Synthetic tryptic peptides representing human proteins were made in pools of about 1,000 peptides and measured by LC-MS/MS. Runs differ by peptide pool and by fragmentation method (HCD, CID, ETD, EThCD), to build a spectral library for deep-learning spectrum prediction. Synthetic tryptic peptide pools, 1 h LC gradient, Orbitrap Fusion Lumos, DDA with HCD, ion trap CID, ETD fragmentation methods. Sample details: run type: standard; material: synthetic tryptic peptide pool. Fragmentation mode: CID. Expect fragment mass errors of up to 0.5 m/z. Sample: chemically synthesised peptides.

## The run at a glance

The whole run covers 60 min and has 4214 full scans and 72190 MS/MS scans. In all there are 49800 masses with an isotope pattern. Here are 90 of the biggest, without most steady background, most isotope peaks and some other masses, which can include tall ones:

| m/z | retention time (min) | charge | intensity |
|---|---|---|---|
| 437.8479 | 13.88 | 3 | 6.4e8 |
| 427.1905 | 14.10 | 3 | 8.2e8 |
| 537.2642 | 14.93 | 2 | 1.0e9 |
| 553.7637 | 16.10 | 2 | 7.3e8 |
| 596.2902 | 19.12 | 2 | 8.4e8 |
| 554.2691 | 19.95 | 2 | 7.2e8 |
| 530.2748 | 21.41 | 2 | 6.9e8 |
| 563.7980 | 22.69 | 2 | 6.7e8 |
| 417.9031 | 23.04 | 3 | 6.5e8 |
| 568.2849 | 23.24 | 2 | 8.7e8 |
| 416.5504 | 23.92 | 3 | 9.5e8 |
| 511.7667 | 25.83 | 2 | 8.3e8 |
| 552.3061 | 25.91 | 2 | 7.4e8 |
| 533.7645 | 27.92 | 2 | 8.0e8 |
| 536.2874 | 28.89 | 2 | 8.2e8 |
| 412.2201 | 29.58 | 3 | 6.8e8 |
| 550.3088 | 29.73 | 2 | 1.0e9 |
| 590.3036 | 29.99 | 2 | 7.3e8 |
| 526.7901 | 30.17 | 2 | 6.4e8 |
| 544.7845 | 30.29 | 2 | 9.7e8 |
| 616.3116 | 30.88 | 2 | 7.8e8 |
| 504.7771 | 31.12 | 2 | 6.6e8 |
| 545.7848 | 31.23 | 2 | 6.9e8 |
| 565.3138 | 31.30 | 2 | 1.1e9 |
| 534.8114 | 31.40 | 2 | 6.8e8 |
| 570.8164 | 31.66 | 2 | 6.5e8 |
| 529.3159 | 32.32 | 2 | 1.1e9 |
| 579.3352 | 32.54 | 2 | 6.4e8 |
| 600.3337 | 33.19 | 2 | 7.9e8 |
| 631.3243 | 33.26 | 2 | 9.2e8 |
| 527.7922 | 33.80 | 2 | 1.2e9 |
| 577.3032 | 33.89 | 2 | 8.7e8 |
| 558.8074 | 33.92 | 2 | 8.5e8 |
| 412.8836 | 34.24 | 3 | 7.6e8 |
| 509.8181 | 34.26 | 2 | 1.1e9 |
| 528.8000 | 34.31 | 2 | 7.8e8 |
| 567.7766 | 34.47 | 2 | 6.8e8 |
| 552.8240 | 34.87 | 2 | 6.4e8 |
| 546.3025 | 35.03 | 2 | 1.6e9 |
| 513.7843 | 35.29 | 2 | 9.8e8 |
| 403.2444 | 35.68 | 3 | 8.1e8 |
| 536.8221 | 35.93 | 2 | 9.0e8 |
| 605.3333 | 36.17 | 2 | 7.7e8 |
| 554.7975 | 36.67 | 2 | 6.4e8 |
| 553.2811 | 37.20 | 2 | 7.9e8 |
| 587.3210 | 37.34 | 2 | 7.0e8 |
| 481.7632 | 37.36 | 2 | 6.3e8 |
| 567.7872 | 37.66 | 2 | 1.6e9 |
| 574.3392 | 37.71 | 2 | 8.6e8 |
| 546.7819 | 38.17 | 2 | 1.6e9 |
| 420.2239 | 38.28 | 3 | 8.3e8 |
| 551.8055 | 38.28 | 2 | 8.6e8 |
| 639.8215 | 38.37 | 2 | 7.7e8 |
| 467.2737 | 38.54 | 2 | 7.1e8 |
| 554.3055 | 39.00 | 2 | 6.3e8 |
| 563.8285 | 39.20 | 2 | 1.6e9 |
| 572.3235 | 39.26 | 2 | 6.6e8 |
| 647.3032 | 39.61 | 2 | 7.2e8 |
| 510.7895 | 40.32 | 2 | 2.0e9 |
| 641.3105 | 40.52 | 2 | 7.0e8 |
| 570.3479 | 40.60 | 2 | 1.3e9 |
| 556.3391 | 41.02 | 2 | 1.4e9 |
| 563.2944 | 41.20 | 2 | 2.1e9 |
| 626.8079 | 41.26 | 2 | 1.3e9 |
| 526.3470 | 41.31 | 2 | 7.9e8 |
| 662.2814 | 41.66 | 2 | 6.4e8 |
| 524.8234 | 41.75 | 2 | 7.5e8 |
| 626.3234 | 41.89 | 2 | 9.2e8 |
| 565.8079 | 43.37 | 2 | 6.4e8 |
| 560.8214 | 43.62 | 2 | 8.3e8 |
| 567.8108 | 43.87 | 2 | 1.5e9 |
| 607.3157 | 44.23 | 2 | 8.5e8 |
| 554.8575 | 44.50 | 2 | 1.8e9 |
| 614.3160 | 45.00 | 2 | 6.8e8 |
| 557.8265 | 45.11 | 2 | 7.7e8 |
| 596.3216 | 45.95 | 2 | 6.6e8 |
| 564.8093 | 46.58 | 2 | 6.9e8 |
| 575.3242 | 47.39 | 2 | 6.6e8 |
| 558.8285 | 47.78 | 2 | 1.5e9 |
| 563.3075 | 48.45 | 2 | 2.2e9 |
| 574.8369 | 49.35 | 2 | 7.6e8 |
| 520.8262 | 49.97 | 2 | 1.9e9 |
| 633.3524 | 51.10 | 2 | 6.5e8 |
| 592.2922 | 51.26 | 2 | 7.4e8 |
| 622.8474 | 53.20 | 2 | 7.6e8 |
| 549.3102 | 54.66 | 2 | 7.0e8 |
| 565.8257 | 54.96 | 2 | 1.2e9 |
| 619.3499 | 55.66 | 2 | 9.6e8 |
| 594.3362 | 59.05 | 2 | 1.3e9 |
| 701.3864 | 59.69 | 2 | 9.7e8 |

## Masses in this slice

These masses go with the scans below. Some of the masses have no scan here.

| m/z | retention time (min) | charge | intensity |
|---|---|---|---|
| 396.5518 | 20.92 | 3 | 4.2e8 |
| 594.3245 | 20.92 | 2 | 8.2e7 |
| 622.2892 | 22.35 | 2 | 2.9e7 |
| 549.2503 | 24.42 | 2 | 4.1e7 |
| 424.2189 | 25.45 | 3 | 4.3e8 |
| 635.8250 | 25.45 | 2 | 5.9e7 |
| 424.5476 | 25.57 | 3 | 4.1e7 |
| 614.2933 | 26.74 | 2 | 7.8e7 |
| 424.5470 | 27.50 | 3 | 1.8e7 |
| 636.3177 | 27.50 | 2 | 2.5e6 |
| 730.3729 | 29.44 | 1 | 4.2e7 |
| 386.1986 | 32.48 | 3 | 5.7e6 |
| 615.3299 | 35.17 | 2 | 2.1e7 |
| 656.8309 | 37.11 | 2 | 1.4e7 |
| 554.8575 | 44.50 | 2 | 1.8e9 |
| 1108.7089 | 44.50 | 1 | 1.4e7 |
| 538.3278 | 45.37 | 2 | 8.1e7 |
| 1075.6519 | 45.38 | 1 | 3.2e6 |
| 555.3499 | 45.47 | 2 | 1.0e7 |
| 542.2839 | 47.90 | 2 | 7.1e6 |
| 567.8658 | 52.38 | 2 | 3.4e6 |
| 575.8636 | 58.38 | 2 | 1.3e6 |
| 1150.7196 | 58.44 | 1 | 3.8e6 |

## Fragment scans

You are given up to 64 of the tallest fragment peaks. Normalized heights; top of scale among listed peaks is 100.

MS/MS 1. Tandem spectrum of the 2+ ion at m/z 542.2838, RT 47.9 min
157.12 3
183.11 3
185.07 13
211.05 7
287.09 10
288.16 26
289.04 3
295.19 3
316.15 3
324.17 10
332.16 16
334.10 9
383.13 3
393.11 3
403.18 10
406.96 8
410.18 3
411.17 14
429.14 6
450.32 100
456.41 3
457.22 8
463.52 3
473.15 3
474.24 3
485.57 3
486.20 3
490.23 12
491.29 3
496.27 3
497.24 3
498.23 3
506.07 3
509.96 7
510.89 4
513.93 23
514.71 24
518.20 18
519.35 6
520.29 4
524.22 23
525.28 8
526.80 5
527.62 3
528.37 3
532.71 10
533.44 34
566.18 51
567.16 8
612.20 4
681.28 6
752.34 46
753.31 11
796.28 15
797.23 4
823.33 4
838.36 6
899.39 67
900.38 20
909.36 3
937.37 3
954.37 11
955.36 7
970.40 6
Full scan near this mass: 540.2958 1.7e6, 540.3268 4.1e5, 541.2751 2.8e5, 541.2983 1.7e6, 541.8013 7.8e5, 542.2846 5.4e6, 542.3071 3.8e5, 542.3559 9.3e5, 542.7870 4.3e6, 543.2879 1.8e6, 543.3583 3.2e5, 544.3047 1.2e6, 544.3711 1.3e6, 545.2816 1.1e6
Leading candidate: AIFWYDLR
Estimated confidence: 0.99
Alternatives: none
Ions assigned:
185.07	b2
288.16	y2
332.16	b3
403.18	y3
450.32	y6(2+)
490.23	a4
518.20	b4
519.35	b4 isotope
533.44	precursor-18(2+)
566.18	y4
567.16	y4 isotope
681.28	b5
752.34	y5
753.31	y5 isotope
796.28	b6
797.23	b6 isotope
899.39	y6
900.38	y6 isotope
909.36	b7

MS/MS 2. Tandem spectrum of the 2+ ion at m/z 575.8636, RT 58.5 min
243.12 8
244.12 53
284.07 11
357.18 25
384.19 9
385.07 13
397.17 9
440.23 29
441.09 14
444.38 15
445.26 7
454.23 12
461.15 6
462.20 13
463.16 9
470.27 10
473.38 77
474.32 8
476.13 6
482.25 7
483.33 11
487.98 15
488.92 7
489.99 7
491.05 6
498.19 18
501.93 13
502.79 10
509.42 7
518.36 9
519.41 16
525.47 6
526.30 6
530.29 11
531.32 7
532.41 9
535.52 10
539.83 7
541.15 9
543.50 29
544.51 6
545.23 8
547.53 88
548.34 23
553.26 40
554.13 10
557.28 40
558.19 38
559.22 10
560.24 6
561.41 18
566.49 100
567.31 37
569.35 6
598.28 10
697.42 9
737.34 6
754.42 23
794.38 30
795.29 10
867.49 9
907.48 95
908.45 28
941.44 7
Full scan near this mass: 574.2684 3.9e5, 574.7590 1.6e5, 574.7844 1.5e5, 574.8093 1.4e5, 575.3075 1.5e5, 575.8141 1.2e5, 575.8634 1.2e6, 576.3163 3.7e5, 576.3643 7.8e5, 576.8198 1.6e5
Leading candidate: [Acetyl]-LQLGVQLLPK
Estimated confidence: 0.90
Alternatives: none
Ions assigned:
244.12	y2
284.07	b2
357.18	y3
397.17	b3
454.23	b4
470.27	y4
553.26	b5
554.13	b5 isotope
566.49	precursor-18(2+)
598.28	y5
697.42	y6
737.34	y7-17
754.42	y7
794.38	b7
795.29	b7 isotope
867.49	y8
907.48	b8
908.45	b8 isotope

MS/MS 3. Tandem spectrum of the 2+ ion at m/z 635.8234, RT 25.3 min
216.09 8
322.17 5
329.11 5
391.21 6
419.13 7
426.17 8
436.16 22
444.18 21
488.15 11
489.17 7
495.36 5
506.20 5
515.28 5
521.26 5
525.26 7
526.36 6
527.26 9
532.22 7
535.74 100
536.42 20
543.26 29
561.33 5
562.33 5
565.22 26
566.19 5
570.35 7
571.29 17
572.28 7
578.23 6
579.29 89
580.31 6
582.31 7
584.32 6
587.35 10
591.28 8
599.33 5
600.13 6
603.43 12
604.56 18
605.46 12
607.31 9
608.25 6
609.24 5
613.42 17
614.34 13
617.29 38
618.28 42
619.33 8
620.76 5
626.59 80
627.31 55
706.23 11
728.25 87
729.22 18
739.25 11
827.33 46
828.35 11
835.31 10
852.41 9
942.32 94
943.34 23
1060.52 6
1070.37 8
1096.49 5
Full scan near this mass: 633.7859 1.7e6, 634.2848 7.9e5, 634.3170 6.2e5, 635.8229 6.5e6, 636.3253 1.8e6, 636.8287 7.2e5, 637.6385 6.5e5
Leading candidate: ISKDVYENFR
Estimated confidence: 0.99
Alternatives: none
Ions assigned:
322.17	y2
329.11	b3
419.13	y3-17
426.17	b4-18
436.16	y3
444.18	b4
515.28	a5
525.26	b5-18
535.74	y8(2+)
543.26	b5
565.22	y4
566.19	y4 isotope
579.29	y9(2+)
626.59	precursor-18(2+)
706.23	b6
728.25	y5
729.22	y5 isotope
827.33	y6
828.35	y6 isotope
835.31	b7
942.32	y7
943.34	y7 isotope
1070.37	y8
1096.49	b9

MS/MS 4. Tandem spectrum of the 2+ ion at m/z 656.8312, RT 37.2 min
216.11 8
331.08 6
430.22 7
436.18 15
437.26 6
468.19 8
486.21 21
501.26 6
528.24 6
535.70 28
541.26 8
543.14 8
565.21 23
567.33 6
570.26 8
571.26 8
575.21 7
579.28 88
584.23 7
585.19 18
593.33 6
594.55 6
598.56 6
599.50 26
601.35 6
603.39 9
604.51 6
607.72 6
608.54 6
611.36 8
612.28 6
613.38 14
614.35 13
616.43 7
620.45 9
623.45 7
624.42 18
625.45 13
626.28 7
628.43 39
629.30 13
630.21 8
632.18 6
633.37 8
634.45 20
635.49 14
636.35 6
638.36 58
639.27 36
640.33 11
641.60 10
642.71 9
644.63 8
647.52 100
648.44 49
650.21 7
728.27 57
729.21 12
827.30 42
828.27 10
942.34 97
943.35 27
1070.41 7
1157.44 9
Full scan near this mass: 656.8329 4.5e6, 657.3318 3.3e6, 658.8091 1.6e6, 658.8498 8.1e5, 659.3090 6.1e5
Against scan 3, the neutral mass is about 42.02 Da heavier. Recurring here: scan 3's y3, y4, y5, y6, y7, y8, y8(2+) and y9(2+). Shifted by that mass: scan 3's b4 to 486.21, b5 to 585.19.
Leading candidate: [Acetyl]-ISKDVYENFR
Estimated confidence: 0.85
Alternatives: none
Ions assigned:
436.18	y3
437.26	y3 isotope
468.19	b4-18
486.21	b4
535.70	y8(2+)
565.21	y4
567.33	b5-18
579.28	y9(2+)
585.19	b5
647.52	precursor-18(2+)
728.27	y5
729.21	y5 isotope
827.30	y6
828.27	y6 isotope
942.34	y7
943.35	y7 isotope
1070.41	y8
1157.44	y9

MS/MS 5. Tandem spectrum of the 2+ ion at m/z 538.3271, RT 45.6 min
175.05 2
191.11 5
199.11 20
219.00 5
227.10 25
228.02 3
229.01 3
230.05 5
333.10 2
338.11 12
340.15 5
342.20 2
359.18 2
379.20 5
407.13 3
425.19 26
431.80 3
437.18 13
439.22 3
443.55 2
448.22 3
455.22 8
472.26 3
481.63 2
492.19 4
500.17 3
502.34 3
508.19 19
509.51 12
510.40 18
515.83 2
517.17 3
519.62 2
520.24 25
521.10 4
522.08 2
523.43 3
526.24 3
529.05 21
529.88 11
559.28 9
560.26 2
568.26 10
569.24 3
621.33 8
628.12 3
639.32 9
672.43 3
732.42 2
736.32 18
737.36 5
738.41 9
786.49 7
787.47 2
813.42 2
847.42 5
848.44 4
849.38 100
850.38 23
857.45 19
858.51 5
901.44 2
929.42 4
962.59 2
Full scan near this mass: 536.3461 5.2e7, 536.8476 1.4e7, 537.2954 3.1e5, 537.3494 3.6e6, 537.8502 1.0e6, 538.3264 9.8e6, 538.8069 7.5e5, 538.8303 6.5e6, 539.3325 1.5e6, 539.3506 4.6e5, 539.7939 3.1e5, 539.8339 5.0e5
Leading candidate: IILDLAVYR
Estimated confidence: 0.99
Alternatives: none
Ions assigned:
175.05	y1
199.11	a2
227.10	b2
338.11	y2
340.15	b3
425.19	y7(2+)
437.18	y3
455.22	b4
508.19	y4
529.05	precursor-18(2+)
568.26	b5
569.24	b5 isotope
621.33	y5
639.32	b6
736.32	y6
737.36	y6 isotope
738.41	b7
849.38	y7
850.38	y7 isotope
901.44	b8

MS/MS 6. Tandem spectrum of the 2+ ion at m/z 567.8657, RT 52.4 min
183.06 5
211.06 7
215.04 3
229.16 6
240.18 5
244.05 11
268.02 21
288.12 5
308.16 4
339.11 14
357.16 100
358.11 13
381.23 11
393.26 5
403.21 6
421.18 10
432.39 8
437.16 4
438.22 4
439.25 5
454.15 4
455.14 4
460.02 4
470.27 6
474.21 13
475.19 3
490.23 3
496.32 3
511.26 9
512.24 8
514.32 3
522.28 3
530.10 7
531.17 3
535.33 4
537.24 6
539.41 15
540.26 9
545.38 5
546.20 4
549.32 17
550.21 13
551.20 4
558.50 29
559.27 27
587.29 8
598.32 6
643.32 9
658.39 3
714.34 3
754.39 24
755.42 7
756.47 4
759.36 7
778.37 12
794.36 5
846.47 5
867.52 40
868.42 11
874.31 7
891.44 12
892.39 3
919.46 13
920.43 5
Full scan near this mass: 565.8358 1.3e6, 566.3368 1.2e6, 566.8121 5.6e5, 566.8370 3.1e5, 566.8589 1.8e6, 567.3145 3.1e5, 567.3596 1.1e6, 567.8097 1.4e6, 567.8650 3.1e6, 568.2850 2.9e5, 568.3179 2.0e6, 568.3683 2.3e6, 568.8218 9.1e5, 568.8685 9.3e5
Compared with scan 2, the neutral mass is about 16.00 Da lighter. Shared peaks include scan 2's y2, y3, y4, y5, y7 and y8. Shifted by that mass: scan 2's b2 to 268.02, b3 to 381.23, b4 to 438.22, b5 to 537.24, b7 to 778.37.
Leading candidate: [Delta:H(2)C(2)]-LQLGVQLLPK
Estimated confidence: 0.75
Alternatives: none
Ions assigned:
244.05	y2
268.02	b2
339.11	y3-18
357.16	y3
358.11	y3 isotope
381.23	b3
421.18	b4-17
438.22	b4
470.27	y4
537.24	b5
598.32	y5
754.39	y7
755.42	y7 isotope
778.37	b7
867.52	y8
868.42	y8 isotope
891.44	b8
892.39	b8 isotope

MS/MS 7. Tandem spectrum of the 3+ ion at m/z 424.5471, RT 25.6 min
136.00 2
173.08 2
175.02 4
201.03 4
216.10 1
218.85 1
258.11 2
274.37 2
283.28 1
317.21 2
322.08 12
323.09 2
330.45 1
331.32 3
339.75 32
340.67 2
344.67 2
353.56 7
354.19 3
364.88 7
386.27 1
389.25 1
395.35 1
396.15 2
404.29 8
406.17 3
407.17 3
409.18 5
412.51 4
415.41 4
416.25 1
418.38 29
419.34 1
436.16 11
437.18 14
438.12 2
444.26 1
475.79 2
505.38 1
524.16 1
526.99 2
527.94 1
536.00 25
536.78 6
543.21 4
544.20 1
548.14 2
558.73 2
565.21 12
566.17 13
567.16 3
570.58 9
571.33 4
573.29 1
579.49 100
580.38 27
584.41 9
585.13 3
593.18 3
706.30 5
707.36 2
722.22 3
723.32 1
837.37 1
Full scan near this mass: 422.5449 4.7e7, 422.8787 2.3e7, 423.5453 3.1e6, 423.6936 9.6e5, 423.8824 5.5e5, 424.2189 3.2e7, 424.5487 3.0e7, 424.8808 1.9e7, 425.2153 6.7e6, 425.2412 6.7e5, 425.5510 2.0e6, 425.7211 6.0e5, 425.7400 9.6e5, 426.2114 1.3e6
Against scan 3, this peptide measures about 0.99 Da heavier. The peaks in common include scan 3's b5, b6, y2, y8(2+) and y9(2+).
Leading candidate: ISKDVYEN[Deamidated]FR
Estimated confidence: 0.90
Alternatives: none
Ions assigned:
173.08	a2
175.02	y1
201.03	b2
322.08	y2
353.56	b6(2+)
437.18	y3
438.12	y3 isotope
475.79	b8(2+)
536.00	y8(2+)
543.21	b5
544.20	b5 isotope
548.14	y4-18
566.17	y4
567.16	y4 isotope
579.49	y9(2+)
706.30	b6
707.36	b6 isotope

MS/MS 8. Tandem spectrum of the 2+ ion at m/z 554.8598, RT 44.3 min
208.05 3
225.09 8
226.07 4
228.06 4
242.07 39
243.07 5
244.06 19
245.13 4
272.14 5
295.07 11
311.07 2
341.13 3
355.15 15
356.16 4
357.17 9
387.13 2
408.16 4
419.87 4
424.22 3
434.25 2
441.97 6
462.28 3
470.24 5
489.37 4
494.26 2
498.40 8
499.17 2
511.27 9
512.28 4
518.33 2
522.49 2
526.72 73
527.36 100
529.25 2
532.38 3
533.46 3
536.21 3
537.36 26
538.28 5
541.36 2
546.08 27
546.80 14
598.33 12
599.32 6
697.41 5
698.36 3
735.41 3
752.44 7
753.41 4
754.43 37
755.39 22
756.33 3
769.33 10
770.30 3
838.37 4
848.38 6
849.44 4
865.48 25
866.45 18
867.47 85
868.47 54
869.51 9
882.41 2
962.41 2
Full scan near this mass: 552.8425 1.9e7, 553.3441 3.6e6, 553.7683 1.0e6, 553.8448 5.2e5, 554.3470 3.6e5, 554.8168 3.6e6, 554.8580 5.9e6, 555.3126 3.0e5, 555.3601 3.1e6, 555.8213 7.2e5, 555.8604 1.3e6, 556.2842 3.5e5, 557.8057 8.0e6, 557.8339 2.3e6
Relative to scan 2, the neutral mass is about 42.01 Da lighter. The peaks in common include scan 2's y2, y3, y4, y5, y6, y7 and y8. Moved by the same mass: scan 2's b2 to 242.07, b3 to 355.15, b5 to 511.27, b7 to 752.44, b8 to 865.48.
Leading candidate: LQLGVQLLPK
Estimated confidence: 0.99
Alternatives: none
Ions assigned:
225.09	b2-17
242.07	b2
244.06	y2
355.15	b3
356.16	b3 isotope
357.17	y3
434.25	y8(2+)
470.24	y4
494.26	b5-17
498.40	y9(2+)
511.27	b5
512.28	b5 isotope
546.08	precursor-18(2+)
546.80	precursor-17(2+)
598.33	y5
599.32	y5 isotope
697.41	y6
735.41	b7-17
752.44	b7
753.41	b7 isotope
754.43	y7
755.39	y7 isotope
848.38	b8-17
865.48	b8
867.47	y8
868.47	y8 isotope

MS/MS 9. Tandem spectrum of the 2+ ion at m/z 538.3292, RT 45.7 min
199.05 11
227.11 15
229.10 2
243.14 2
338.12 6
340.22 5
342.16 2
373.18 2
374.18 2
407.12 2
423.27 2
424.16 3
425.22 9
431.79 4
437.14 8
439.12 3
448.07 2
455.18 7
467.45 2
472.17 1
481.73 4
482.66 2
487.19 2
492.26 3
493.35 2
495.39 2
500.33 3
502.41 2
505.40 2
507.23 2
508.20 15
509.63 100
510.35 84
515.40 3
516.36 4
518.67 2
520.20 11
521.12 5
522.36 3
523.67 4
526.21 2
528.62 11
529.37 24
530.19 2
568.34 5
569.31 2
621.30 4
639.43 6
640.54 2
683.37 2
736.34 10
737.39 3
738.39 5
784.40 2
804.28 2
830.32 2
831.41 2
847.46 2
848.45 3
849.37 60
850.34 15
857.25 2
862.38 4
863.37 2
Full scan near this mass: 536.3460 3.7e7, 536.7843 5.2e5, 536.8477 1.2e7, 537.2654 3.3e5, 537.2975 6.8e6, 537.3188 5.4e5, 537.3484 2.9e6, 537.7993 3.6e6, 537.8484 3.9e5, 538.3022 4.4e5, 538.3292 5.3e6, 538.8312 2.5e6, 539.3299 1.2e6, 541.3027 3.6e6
The same precursor as scan 5 and at about the same time. Shared peaks include that scan's b6, b7, y2, y3, y4, y6, y7 and y7(2+).
Leading candidate: IILDLAVYR
Estimated confidence: 0.99
Alternatives: none
Ions assigned:
199.05	a2
227.11	b2
338.12	y2
340.22	b3
425.22	y7(2+)
437.14	y3
455.18	b4
481.73	y8(2+)
508.20	y4
529.37	precursor-18(2+)
568.34	b5
569.31	b5 isotope
639.43	b6
640.54	b6 isotope
736.34	y6
737.39	y6 isotope
738.39	b7
831.41	y7-18
849.37	y7
850.34	y7 isotope

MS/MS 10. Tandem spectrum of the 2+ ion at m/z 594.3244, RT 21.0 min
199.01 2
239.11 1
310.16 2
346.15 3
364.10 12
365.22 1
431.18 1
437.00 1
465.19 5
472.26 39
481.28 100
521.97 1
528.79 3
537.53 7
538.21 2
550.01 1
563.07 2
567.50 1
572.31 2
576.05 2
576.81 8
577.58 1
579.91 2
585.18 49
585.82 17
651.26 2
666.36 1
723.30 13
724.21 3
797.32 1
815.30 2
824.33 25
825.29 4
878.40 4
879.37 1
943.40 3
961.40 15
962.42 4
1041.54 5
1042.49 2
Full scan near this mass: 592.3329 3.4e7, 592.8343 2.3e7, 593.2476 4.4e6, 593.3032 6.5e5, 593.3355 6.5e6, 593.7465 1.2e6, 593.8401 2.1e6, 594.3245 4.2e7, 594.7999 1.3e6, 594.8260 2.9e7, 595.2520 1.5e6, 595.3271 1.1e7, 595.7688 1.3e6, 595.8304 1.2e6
Leading candidate: ILHTGENLYK
Estimated confidence: 0.50
Alternatives: IIHTGENLYK, 0.50
Leucine and isoleucine cannot be told apart here.
Ions assigned under the best match:
310.16	y2
346.15	b3-18
364.10	b3
365.22	b3 isotope
465.19	b4
472.26	y8-18(2+)
481.28	y8(2+)
528.79	y9-18(2+)
538.21	y9(2+)
585.18	precursor-18(2+)
651.26	b6
723.30	y6
724.21	y6 isotope
824.33	y7
825.29	y7 isotope
878.40	b8
879.37	b8 isotope
943.40	y8-18
961.40	y8
962.42	y8 isotope
1041.54	b9
1042.49	b9 isotope

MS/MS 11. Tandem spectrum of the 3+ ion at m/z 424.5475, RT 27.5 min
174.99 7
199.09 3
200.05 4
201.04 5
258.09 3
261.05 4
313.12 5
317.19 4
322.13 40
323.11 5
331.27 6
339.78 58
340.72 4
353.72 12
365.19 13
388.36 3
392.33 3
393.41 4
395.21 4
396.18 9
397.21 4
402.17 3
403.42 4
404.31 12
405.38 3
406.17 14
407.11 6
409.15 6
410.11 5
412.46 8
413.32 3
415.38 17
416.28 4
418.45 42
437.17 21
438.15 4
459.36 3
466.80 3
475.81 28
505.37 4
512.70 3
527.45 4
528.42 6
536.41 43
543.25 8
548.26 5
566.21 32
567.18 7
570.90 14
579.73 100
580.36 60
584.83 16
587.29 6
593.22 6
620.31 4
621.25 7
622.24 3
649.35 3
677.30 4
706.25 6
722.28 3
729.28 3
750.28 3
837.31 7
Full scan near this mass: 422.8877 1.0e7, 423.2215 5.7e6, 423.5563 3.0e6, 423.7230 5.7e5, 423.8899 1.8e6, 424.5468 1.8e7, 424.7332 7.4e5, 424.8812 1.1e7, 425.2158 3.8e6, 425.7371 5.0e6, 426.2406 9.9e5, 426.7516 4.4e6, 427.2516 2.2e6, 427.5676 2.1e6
The same precursor as scan 7, but 2 min later. Recurring here: scan 7's b6(2+), b8(2+), y1, y2, y3, y4, y8(2+) and y9(2+).
Leading candidate: ISKDVYEN[Deamidated]FR
Estimated confidence: 0.99
Alternatives: none
Ions assigned:
174.99	y1
201.04	b2
322.13	y2
353.72	b6(2+)
365.19	y5(2+)
406.17	y6-17(2+) or y6-18(2+)
437.17	y3
438.15	y3 isotope
475.81	b8(2+)
536.41	y8(2+)
543.25	b5
566.21	y4
567.18	y4 isotope
570.90	y9-18(2+)
579.73	y9(2+)
706.25	b6
729.28	y5

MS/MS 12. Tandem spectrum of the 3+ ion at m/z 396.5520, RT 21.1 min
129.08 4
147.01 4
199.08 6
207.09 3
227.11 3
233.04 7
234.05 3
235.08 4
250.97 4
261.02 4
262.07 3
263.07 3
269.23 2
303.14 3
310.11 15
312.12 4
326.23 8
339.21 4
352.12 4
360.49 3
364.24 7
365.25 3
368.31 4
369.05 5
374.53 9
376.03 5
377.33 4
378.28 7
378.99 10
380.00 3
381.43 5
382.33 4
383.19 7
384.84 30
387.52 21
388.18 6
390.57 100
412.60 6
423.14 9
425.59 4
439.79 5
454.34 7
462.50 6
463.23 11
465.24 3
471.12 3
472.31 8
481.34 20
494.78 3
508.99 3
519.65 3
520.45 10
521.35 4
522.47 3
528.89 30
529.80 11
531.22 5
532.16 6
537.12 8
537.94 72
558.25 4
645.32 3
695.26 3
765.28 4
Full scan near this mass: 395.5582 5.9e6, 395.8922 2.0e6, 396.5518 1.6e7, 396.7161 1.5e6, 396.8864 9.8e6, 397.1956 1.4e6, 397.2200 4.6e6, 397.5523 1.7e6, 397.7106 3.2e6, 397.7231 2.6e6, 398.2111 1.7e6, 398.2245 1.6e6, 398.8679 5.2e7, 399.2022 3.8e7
Leading candidate: ILHTGENLYK
Estimated confidence: 0.50
Alternatives: IIHTGENLYK, 0.50
Leucine and isoleucine cannot be told apart here.
Ions assigned under the best match:
147.01	y1
199.08	a2
227.11	b2
310.11	y2
326.23	b6(2+)
364.24	b3
374.53	b7-18(2+) or b7-17(2+)
390.57	precursor-18(3+)
423.14	y3
465.24	b4
481.34	y8(2+)
528.89	y9-18(2+)
537.94	y9(2+)
765.28	b7

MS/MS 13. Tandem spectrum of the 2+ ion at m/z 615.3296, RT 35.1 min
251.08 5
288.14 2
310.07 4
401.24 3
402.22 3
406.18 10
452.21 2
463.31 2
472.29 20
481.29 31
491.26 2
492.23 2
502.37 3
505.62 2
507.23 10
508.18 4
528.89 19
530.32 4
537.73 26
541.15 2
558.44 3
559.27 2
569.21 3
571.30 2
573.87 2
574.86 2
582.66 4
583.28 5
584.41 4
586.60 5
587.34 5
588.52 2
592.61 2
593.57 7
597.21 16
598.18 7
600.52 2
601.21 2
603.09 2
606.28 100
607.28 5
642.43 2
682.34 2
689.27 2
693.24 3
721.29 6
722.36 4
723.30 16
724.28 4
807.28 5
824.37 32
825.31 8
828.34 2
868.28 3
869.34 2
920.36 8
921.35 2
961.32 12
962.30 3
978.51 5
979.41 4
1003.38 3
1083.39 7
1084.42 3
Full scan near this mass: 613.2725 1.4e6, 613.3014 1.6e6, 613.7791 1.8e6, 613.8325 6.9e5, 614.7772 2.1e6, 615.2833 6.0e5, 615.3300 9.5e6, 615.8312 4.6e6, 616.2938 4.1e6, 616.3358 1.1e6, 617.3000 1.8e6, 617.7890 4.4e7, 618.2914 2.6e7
Leading candidate: [Acetyl]-ILHTGENLYK
Estimated confidence: 0.40
Alternatives: [Acetyl]-IIHTGENLYK, 0.40
Leucine and isoleucine cannot be told apart here.
Ions assigned under the best match:
251.08	b2-18
310.07	y2
406.18	b3
472.29	y8-18(2+)
481.29	y8(2+)
507.23	b4
508.18	b4 isotope
528.89	y9-18(2+)
537.73	y9(2+)
606.28	precursor-18(2+)
693.24	b6
723.30	y6
724.28	y6 isotope
824.37	y7
825.31	y7 isotope
920.36	b8
921.35	b8 isotope
961.32	y8
962.30	y8 isotope
1083.39	b9
1084.42	b9 isotope

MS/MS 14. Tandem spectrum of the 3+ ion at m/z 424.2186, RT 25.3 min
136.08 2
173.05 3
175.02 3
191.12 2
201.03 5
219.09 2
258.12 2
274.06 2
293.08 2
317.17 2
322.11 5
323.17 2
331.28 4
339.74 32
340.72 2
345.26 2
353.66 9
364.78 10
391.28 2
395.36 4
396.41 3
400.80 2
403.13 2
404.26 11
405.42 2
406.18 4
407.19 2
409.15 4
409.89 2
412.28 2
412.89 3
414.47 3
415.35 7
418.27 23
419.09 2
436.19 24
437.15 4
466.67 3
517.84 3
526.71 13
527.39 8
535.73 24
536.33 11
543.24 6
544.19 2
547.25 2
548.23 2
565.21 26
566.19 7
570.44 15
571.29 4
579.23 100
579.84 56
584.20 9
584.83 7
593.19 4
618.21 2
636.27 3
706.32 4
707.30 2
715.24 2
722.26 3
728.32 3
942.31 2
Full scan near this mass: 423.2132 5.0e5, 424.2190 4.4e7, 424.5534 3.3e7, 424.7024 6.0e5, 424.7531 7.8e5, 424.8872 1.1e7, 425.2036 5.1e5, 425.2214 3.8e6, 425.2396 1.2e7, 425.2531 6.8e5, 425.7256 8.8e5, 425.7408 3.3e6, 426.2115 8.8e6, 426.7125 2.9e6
The same neutral mass as scan 3, in a different charge state and at about the same time. Recurring here: scan 3's b5, b6, y2, y3, y4, y5, y8(2+) and y9(2+).
Leading candidate: ISKDVYENFR
Estimated confidence: 0.99
Alternatives: none
Ions assigned:
173.05	a2
175.02	y1
201.03	b2
322.11	y2
353.66	b6(2+)
364.78	y5(2+)
409.15	b7-18(2+)
436.19	y3
437.15	y3 isotope
526.71	y8-18(2+)
535.73	y8(2+)
543.24	b5
544.19	b5 isotope
547.25	y4-18
565.21	y4
566.19	y4 isotope
570.44	y9-18(2+)
579.23	y9(2+)
706.32	b6
707.30	b6 isotope
728.32	y5

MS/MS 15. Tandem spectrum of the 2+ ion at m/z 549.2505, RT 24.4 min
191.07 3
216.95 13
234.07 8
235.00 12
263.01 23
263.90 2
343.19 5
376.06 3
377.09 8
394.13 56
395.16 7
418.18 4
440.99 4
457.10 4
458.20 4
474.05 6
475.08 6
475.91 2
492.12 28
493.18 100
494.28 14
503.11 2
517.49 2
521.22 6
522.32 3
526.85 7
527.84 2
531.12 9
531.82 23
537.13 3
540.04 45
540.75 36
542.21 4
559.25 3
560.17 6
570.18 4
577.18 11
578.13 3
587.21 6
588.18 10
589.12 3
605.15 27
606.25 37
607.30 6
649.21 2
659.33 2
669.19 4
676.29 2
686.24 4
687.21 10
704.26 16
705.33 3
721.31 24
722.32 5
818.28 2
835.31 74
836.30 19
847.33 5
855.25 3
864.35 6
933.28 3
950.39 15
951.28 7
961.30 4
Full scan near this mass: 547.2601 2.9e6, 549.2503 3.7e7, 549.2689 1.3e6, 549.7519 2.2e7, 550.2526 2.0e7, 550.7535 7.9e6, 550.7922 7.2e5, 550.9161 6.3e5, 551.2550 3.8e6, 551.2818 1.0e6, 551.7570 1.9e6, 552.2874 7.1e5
Leading candidate: FDNDIVC[Carbamidomethyl]SK
Estimated confidence: 0.99
Alternatives: none
Ions assigned:
234.07	y2
235.00	a2
263.01	b2
376.06	y3-18
377.09	b3
394.13	y3
395.16	y3 isotope
418.18	y7(2+)
474.05	b4-18
492.12	b4
493.18	y4
494.28	y4 isotope
540.04	precursor-18(2+)
577.18	a5
587.21	b5-18
588.18	b5-17
589.12	b5-17 isotope
605.15	b5
606.25	y5
607.30	y5 isotope
676.29	a6
686.24	b6-18
687.21	b6-17
704.26	b6
705.33	b6 isotope
721.31	y6
722.32	y6 isotope
818.28	y7-17
835.31	y7
836.30	y7 isotope
847.33	b7-17
864.35	b7
950.39	y8
951.28	b8

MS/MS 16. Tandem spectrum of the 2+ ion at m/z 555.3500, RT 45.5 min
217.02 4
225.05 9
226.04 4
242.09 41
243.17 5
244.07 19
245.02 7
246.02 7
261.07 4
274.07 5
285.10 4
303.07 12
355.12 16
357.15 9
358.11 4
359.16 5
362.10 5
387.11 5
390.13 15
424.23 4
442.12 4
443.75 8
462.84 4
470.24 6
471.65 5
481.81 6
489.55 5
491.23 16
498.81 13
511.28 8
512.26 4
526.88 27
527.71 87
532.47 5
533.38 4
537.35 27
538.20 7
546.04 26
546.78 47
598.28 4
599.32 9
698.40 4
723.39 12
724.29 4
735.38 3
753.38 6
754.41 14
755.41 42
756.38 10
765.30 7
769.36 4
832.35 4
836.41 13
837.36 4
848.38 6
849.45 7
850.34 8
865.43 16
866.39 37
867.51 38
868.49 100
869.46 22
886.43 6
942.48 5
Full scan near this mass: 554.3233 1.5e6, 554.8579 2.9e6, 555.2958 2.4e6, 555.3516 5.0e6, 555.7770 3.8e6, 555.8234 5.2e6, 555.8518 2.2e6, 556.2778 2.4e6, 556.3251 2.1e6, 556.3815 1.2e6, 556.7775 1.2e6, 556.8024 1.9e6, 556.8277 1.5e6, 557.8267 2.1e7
Against scan 8, the neutral mass is about 0.98 Da heavier. Recurring here: that scan's b2, b3, b5, y2, y3, y4 and y9(2+).
Leading candidate: LQLGVQ[Deamidated]LLPK
Estimated confidence: 0.98
Alternatives: none
Ions assigned:
225.05	b2-17
242.09	b2
244.07	y2
355.12	b3
357.15	y3
470.24	y4
498.81	y9(2+)
511.28	b5
512.26	b5 isotope
599.32	y5
698.40	y6
735.38	b7-18
753.38	b7
755.41	y7
756.38	y7 isotope
848.38	b8-18
849.45	b8-17
866.39	b8
868.49	y8
869.46	y8 isotope

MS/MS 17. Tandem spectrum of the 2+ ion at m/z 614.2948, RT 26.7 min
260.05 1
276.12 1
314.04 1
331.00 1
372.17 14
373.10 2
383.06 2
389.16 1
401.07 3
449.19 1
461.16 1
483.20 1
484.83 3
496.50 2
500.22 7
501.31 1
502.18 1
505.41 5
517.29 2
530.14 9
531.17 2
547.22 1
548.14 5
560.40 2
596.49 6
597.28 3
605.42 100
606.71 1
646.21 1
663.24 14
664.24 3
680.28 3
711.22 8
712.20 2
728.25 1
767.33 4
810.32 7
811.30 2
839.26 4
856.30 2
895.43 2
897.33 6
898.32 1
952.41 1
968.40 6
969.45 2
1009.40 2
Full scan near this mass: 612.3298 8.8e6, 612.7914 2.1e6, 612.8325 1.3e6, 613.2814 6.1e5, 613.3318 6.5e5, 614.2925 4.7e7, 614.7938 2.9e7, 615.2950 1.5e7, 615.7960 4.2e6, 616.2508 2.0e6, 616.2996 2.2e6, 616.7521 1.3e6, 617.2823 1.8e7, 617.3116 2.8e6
Leading candidate: QMASFYQPQK
Estimated confidence: 0.99
Alternatives: none
Ions assigned:
372.17	y3
373.10	y3 isotope
401.07	b4-17
484.83	y8(2+)
500.22	y4
501.31	y4 isotope
548.14	b5-17
605.42	precursor-18(2+)
663.24	y5
664.24	y5 isotope
711.22	b6-17
712.20	b6-17 isotope
810.32	y6
811.30	y6 isotope
839.26	b7-17
856.30	b7
897.33	y7
898.32	y7 isotope
968.40	y8
969.45	y8 isotope

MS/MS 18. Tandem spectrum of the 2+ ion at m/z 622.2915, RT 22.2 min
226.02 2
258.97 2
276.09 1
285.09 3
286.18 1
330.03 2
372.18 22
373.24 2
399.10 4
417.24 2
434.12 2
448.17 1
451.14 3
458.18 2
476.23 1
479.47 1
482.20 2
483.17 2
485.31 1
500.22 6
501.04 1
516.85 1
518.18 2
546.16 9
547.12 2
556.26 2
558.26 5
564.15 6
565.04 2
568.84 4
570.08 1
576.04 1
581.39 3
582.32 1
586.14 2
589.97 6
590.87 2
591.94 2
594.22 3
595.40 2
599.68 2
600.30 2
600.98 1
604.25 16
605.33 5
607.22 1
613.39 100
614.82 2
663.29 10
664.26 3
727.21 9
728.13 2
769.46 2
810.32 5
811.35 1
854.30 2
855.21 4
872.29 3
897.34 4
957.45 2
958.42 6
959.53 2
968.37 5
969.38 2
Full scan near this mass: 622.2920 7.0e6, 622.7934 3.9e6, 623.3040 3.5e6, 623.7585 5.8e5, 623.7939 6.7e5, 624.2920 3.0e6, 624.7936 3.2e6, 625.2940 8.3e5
Against scan 17, this peptide measures about 15.99 Da heavier. Shared peaks include that scan's y3, y4, y5, y6, y7 and y8. Moved by the same mass: scan 17's b7 to 872.29.
Leading candidate: QM[Oxidation]ASFYQPQK
Estimated confidence: 0.99
Alternatives: none
Ions assigned:
258.97	b2-17
372.18	y3
373.24	y3 isotope
500.22	y4
501.04	y4 isotope
558.26	y9(2+)
564.15	b5-17
565.04	b5-17 isotope
613.39	precursor-18(2+)
663.29	y5
664.26	y5 isotope
727.21	b6-17
728.13	b6-17 isotope
810.32	y6
811.35	y6 isotope
854.30	b7-18
855.21	b7-17
872.29	b7
897.34	y7
968.37	y8
969.38	b8

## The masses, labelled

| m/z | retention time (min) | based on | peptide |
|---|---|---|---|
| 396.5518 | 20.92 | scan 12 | ILHTGENLYK (I or L uncertain) |
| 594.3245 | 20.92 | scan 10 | ILHTGENLYK (I or L uncertain) |
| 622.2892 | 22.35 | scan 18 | QM[Oxidation]ASFYQPQK |
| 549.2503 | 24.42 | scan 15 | FDNDIVC[Carbamidomethyl]SK |
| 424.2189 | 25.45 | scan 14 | ISKDVYENFR |
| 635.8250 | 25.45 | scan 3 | ISKDVYENFR |
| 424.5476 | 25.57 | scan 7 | ISKDVYEN[Deamidated]FR |
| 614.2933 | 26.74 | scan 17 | QMASFYQPQK |
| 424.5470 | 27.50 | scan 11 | ISKDVYEN[Deamidated]FR |
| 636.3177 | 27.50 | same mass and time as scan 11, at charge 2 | ISKDVYEN[Deamidated]FR |
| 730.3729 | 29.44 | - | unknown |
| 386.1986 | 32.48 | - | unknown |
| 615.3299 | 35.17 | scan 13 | [Acetyl]-ILHTGENLYK (I or L uncertain) |
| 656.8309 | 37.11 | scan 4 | [Acetyl]-ISKDVYENFR |
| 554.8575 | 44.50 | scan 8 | LQLGVQLLPK |
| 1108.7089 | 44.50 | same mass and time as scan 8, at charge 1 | LQLGVQLLPK |
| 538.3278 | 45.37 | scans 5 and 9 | IILDLAVYR |
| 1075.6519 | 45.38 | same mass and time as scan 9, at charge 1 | IILDLAVYR |
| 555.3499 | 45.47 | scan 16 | LQLGVQ[Deamidated]LLPK |
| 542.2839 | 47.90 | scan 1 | AIFWYDLR |
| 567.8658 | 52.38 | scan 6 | [Delta:H(2)C(2)]-LQLGVQLLPK (uncertain) |
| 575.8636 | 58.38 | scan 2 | [Acetyl]-LQLGVQLLPK |
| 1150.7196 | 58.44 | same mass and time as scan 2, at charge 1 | [Acetyl]-LQLGVQLLPK |